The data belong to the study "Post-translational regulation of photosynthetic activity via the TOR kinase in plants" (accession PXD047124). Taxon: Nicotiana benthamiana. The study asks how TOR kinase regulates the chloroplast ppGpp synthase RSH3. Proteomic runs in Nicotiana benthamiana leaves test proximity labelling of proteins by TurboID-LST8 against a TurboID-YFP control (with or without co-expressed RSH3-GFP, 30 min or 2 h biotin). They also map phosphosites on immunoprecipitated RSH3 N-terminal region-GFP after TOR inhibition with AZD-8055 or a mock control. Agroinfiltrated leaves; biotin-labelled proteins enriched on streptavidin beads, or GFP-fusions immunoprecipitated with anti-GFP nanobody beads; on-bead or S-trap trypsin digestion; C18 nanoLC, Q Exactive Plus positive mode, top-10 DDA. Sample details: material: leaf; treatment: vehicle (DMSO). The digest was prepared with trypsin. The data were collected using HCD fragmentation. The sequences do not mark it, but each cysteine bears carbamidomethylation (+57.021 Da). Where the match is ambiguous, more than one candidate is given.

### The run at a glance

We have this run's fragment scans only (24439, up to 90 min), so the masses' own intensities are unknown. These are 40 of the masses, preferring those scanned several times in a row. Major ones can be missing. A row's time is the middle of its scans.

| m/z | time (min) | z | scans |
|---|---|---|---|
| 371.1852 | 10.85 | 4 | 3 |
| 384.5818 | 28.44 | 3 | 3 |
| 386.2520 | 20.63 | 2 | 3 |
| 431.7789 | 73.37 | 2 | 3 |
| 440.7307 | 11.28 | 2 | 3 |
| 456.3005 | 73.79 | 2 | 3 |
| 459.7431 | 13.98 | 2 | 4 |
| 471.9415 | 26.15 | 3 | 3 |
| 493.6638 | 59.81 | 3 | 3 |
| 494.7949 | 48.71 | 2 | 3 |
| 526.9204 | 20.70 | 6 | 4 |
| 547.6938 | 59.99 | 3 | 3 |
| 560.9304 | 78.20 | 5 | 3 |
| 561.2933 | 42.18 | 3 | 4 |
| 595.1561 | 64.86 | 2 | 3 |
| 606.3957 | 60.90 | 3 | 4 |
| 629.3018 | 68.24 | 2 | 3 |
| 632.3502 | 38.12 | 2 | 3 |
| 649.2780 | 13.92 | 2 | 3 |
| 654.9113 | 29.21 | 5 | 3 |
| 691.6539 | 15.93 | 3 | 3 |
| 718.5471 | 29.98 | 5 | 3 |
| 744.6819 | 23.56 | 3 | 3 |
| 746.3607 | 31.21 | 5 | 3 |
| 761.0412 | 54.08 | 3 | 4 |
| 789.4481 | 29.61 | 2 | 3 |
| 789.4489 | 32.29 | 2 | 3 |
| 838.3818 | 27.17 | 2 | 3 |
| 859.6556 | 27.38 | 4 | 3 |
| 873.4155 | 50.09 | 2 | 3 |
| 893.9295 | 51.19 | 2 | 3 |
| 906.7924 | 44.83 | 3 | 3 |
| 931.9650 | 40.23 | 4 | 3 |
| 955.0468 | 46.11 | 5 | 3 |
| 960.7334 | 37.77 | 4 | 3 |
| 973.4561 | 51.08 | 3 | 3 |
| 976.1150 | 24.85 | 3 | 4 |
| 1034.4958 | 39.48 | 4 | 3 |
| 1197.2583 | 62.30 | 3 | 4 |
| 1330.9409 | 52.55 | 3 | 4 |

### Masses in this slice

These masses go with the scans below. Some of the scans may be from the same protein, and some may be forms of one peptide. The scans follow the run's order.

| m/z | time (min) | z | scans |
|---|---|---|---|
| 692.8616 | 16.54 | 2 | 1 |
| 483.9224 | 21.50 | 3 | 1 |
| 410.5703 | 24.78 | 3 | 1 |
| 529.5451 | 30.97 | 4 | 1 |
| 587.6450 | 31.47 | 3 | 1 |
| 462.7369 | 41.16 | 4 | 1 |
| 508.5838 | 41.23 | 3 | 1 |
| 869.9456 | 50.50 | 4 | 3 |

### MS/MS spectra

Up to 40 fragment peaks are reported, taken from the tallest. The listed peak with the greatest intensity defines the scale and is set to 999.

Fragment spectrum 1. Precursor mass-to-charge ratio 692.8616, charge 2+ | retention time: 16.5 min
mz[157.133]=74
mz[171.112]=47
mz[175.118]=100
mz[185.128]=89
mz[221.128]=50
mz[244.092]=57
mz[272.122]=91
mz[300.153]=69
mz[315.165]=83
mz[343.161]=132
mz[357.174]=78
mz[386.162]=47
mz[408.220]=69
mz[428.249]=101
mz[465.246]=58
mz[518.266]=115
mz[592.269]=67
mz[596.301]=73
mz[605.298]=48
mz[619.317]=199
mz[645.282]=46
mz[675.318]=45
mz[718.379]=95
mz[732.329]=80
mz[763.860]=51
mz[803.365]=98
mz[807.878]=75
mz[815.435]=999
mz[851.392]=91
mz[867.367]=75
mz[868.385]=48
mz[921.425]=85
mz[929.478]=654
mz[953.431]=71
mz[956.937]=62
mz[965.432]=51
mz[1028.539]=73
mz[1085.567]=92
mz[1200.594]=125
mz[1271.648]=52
First choice: IADGVNPVTGNATR (near certain, 99%)
Peak identities:
mz,ion
175.118,y1
518.266,y5
619.317,y6
718.379,y7
815.435,y8
408.220,y8(2+)
929.478,y9
465.246,y9(2+)
1028.539,y10
1085.567,y11
1200.594,y12
1271.648,y13
185.128,b2
300.153,b3
357.174,b4
157.133,a2
244.092,internal-ADG
272.122,internal-DGV
343.161,internal-ADGV

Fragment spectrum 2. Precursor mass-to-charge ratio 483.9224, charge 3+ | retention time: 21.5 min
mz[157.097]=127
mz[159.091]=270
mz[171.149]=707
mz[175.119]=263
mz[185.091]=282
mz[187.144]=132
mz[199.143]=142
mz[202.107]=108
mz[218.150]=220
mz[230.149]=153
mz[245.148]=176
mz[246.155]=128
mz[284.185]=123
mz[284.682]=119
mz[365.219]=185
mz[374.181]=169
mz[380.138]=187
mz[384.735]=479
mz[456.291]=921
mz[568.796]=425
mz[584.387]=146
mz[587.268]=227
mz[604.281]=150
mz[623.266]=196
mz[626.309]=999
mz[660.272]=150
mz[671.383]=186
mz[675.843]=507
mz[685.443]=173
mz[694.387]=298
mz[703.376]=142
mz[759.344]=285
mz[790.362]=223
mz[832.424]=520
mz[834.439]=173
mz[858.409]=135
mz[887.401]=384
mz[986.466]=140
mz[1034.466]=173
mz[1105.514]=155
First choice: VVDGREMAVQFAK (near certain, 98%)
Peak identities:
mz,ion
218.150,y2
365.219,y3
568.796,y10(2+)
626.309,y11(2+)
675.843,y12(2+)
199.143,b2
858.409,b8
171.149,a2

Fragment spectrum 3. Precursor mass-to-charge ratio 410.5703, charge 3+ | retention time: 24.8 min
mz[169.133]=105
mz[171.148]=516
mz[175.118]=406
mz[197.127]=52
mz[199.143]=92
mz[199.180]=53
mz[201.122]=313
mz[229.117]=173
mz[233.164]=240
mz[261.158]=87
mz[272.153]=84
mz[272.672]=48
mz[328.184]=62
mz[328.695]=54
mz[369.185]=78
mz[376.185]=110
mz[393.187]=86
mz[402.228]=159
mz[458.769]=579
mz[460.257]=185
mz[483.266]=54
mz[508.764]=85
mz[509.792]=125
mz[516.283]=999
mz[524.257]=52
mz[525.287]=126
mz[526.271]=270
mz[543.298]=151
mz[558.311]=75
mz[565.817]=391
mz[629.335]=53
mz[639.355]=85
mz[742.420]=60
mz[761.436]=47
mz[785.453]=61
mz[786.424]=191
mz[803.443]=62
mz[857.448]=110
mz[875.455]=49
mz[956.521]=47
First choice: VVDIFIPRDR (near certain, 99%)
Peak identities:
mz,ion
175.118,y1
543.298,y4
272.153,y4(2+)
328.695,y5(2+)
803.443,y6
402.228,y6(2+)
458.769,y7(2+)
516.283,y8(2+)
565.817,y9(2+)
199.143,b2
525.287,y4-H2O
526.271,y4-NH3
639.355,y5-NH3
786.424,y6-NH3
171.148,a2
201.122,internal-DI-CO
229.117,internal-DI
233.164,internal-IF-CO
261.158,internal-IF
328.184,internal-VDI
369.185,internal-PRD
376.185,internal-DIF

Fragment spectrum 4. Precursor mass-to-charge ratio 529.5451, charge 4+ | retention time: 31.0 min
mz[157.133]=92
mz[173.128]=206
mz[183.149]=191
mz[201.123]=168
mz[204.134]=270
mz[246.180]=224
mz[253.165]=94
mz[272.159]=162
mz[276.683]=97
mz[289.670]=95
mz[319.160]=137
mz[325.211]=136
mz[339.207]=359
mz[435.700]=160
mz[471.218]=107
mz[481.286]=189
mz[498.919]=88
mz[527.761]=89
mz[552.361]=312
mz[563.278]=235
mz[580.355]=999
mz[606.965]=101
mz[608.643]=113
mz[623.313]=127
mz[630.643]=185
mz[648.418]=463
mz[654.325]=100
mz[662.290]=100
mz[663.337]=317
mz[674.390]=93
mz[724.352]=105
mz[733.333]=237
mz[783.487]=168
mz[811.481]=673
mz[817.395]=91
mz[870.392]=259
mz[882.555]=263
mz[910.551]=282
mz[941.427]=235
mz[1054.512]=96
First choice: VVRGPAPLSLALAHADIDDGK (near certain, 99%)
Peak identities:
mz,ion
204.134,y2
319.160,y3
733.333,y7
870.392,y8
435.700,y8(2+)
941.427,y9
471.218,y9(2+)
1054.512,y10
527.761,y10(2+)
563.278,y11(2+)
663.337,y13(2+)
580.355,b6
339.207,b7(2+)
654.325,y13-H2O(2+)
552.361,a6
173.128,internal-LS-CO
201.123,internal-LS
272.159,internal-SLA

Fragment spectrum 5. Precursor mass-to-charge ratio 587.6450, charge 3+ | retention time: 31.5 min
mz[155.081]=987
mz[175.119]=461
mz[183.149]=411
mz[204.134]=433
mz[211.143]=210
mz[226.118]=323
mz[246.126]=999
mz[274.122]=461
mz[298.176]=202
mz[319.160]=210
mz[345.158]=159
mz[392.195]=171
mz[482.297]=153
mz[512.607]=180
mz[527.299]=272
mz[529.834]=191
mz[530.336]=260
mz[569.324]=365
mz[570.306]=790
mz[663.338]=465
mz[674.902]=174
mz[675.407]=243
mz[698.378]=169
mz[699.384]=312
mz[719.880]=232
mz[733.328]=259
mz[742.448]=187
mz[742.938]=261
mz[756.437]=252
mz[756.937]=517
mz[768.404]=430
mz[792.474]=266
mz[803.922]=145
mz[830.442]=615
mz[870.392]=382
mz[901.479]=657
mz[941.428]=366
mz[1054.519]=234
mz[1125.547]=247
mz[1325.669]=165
Compared with scan 4, this peptide measures about 354.24 Da lighter. Shared peaks include scan 4's y2, y3, y7, y8, y9, y10 and y13(2+). Moved by the same mass: that scan's b6 to 226.118 (b3 here).
First choice: GPAPLSLALAHADIDDGK (near certain, 99%)
Peak identities:
mz,ion
204.134,y2
319.160,y3
733.328,y7
870.392,y8
941.428,y9
1054.519,y10
1125.547,y11
1325.669,y13
663.338,y13(2+)
719.880,y14(2+)
768.404,y15(2+)
512.607,y15(3+)
803.922,y16(2+)
155.081,b2
226.118,b3
298.176,internal-PLS
482.297,internal-PLSLA

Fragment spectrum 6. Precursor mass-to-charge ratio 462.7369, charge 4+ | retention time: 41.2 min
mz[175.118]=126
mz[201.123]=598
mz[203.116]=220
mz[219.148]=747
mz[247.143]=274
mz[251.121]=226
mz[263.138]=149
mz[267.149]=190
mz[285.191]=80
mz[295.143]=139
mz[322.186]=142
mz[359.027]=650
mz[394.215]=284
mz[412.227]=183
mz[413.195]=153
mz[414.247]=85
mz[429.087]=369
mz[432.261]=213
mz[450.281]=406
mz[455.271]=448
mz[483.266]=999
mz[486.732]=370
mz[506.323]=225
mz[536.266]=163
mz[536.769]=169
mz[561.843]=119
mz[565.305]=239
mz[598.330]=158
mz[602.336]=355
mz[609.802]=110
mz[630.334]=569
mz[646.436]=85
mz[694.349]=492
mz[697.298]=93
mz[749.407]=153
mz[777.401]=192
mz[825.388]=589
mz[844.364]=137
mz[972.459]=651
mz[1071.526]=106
First choice: RPASAFFVFMEDFRK (near certain, 99%)
Peak identities:
mz,ion
450.281,y3
565.305,y4
694.349,y5
825.388,y6
413.195,y6(2+)
972.459,y7
486.732,y7(2+)
1071.526,y8
536.266,y8(2+)
609.802,y9(2+)
412.227,b4
483.266,b5
630.334,b6
777.401,b7
394.215,b4-H2O
455.271,a5
602.336,a6
749.407,a7
219.148,internal-FV-CO
247.143,internal-FV
267.149,internal-FF-CO
295.143,internal-FF
536.769,y8(2+) isotope

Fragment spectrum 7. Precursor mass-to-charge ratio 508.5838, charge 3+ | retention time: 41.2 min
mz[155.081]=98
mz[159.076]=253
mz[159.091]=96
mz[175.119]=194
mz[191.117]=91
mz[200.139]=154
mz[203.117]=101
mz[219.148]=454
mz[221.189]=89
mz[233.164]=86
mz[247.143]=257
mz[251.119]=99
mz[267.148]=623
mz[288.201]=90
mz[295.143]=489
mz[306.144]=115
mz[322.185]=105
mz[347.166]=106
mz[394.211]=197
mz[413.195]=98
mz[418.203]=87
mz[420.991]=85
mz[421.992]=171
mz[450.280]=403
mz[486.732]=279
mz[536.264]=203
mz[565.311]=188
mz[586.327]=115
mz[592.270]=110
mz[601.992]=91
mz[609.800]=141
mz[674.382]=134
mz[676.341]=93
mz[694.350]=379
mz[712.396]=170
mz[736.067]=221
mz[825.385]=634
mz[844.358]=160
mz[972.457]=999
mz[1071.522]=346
Relative to scan 6, the neutral mass is about 324.19 Da lighter. Shared peaks include that scan's y5, y6, y6(2+), y7, y7(2+), y8, y8(2+) and y9(2+). Moved by the same mass: scan 6's b5 to 159.076 (b2 here), b6 to 306.144 (b3 here).
First choice: SAFFVFMEDFRK (near certain, 99%)
Peak identities:
mz,ion
450.280,y3
565.311,y4
694.350,y5
825.385,y6
413.195,y6(2+)
972.457,y7
486.732,y7(2+)
1071.522,y8
536.264,y8(2+)
609.800,y9(2+)
159.076,b2
306.144,b3
676.341,y5-H2O
219.148,internal-FV-CO
247.143,internal-FV
267.148,internal-FF-CO
295.143,internal-FF
394.211,internal-FFV

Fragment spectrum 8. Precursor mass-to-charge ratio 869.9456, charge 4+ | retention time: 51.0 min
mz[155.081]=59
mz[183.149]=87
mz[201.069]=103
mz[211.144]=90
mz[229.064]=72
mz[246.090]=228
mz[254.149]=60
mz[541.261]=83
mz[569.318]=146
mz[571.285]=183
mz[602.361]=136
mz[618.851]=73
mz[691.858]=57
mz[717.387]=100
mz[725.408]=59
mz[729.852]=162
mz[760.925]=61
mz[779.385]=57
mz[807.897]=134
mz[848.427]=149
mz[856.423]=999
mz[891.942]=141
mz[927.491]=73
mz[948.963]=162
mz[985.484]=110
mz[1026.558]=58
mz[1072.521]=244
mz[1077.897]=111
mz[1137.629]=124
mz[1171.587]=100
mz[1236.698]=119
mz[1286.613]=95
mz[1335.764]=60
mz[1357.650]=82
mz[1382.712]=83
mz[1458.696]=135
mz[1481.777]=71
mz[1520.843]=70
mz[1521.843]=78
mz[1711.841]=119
First choice: MNPLVSVLHLYDVVNAPGVTADVSHMDTGAVVR (likely, 75%); or something unlisted (long shot, 25%)
Peak identities:
mz,ion
602.361,y6
717.387,y7
848.427,y8
985.484,y9
1072.521,y10
1171.587,y11
1286.613,y12
1357.650,y13
1458.696,y14
729.852,y14(2+)
779.385,y15(2+)
807.897,y16(2+)
1711.841,y17
856.423,y17(2+)
571.285,y17(3+)
891.942,y18(2+)
948.963,y19(2+)
1077.897,y31(3+)
246.090,b2
1382.712,b12
691.858,b12(2+)
1481.777,b13
229.064,b2-NH3
155.081,internal-PG
183.149,internal-PL-CO
211.144,internal-PL
254.149,internal-PGV
541.261,internal-PGVTAD

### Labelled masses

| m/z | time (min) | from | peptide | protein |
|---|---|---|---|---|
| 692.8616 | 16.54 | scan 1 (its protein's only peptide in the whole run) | IADGVNPVTGNATR | Thylakoid lumenal 15 kDa protein 1, chloroplastic isoform X1 (A0A1U7YA91) (rests on one peptide) |
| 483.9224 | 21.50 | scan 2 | VVDGREMAVQFAK | Serine/arginine-rich splicing factor SC35-like (A0A1U7WHZ4) |
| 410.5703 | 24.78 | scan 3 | VVDIFIPRDR | Serine/arginine-rich splicing factor SC35-like (A0A1U7WHZ4) |
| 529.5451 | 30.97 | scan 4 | VVRGPAPLSLALAHADIDDGK | petC1 (or a close relative) |
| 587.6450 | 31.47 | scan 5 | GPAPLSLALAHADIDDGK | petC1 (or a close relative) |
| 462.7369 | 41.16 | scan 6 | RPASAFFVFMEDFRK | HMG1/2-like protein (A0A1U7Y5H2) |
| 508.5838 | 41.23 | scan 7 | SAFFVFMEDFRK | HMG1/2-like protein (A0A1U7Y5H2) |
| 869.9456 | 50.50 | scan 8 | MNPLVSVLHLYDVVNAPGVTADVSHMDTGAVVR (uncertain) | - |

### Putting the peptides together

- Scans 2 and 3: 2 peptides of Serine/arginine-rich splicing factor SC35-like (LOC104228745, A0A1U7WHZ4, Nicotiana sylvestris). These scans cover residues 42-51 and 81-93 of its 253 residues.
- Scans 4 and 5: 2 peptides of Cytochrome b6-f complex iron-sulfur subunit 1, chloroplastic (petC1, P30361, Nicotiana tabacum). These scans cover residues 188-208 of its 228 residues. Each could also come from a close relative.
- Scans 6 and 7: 2 peptides of HMG1/2-like protein (LOC104240841, A0A1U7Y5H2, Nicotiana sylvestris). These scans cover residues 38-52 of its 138 residues.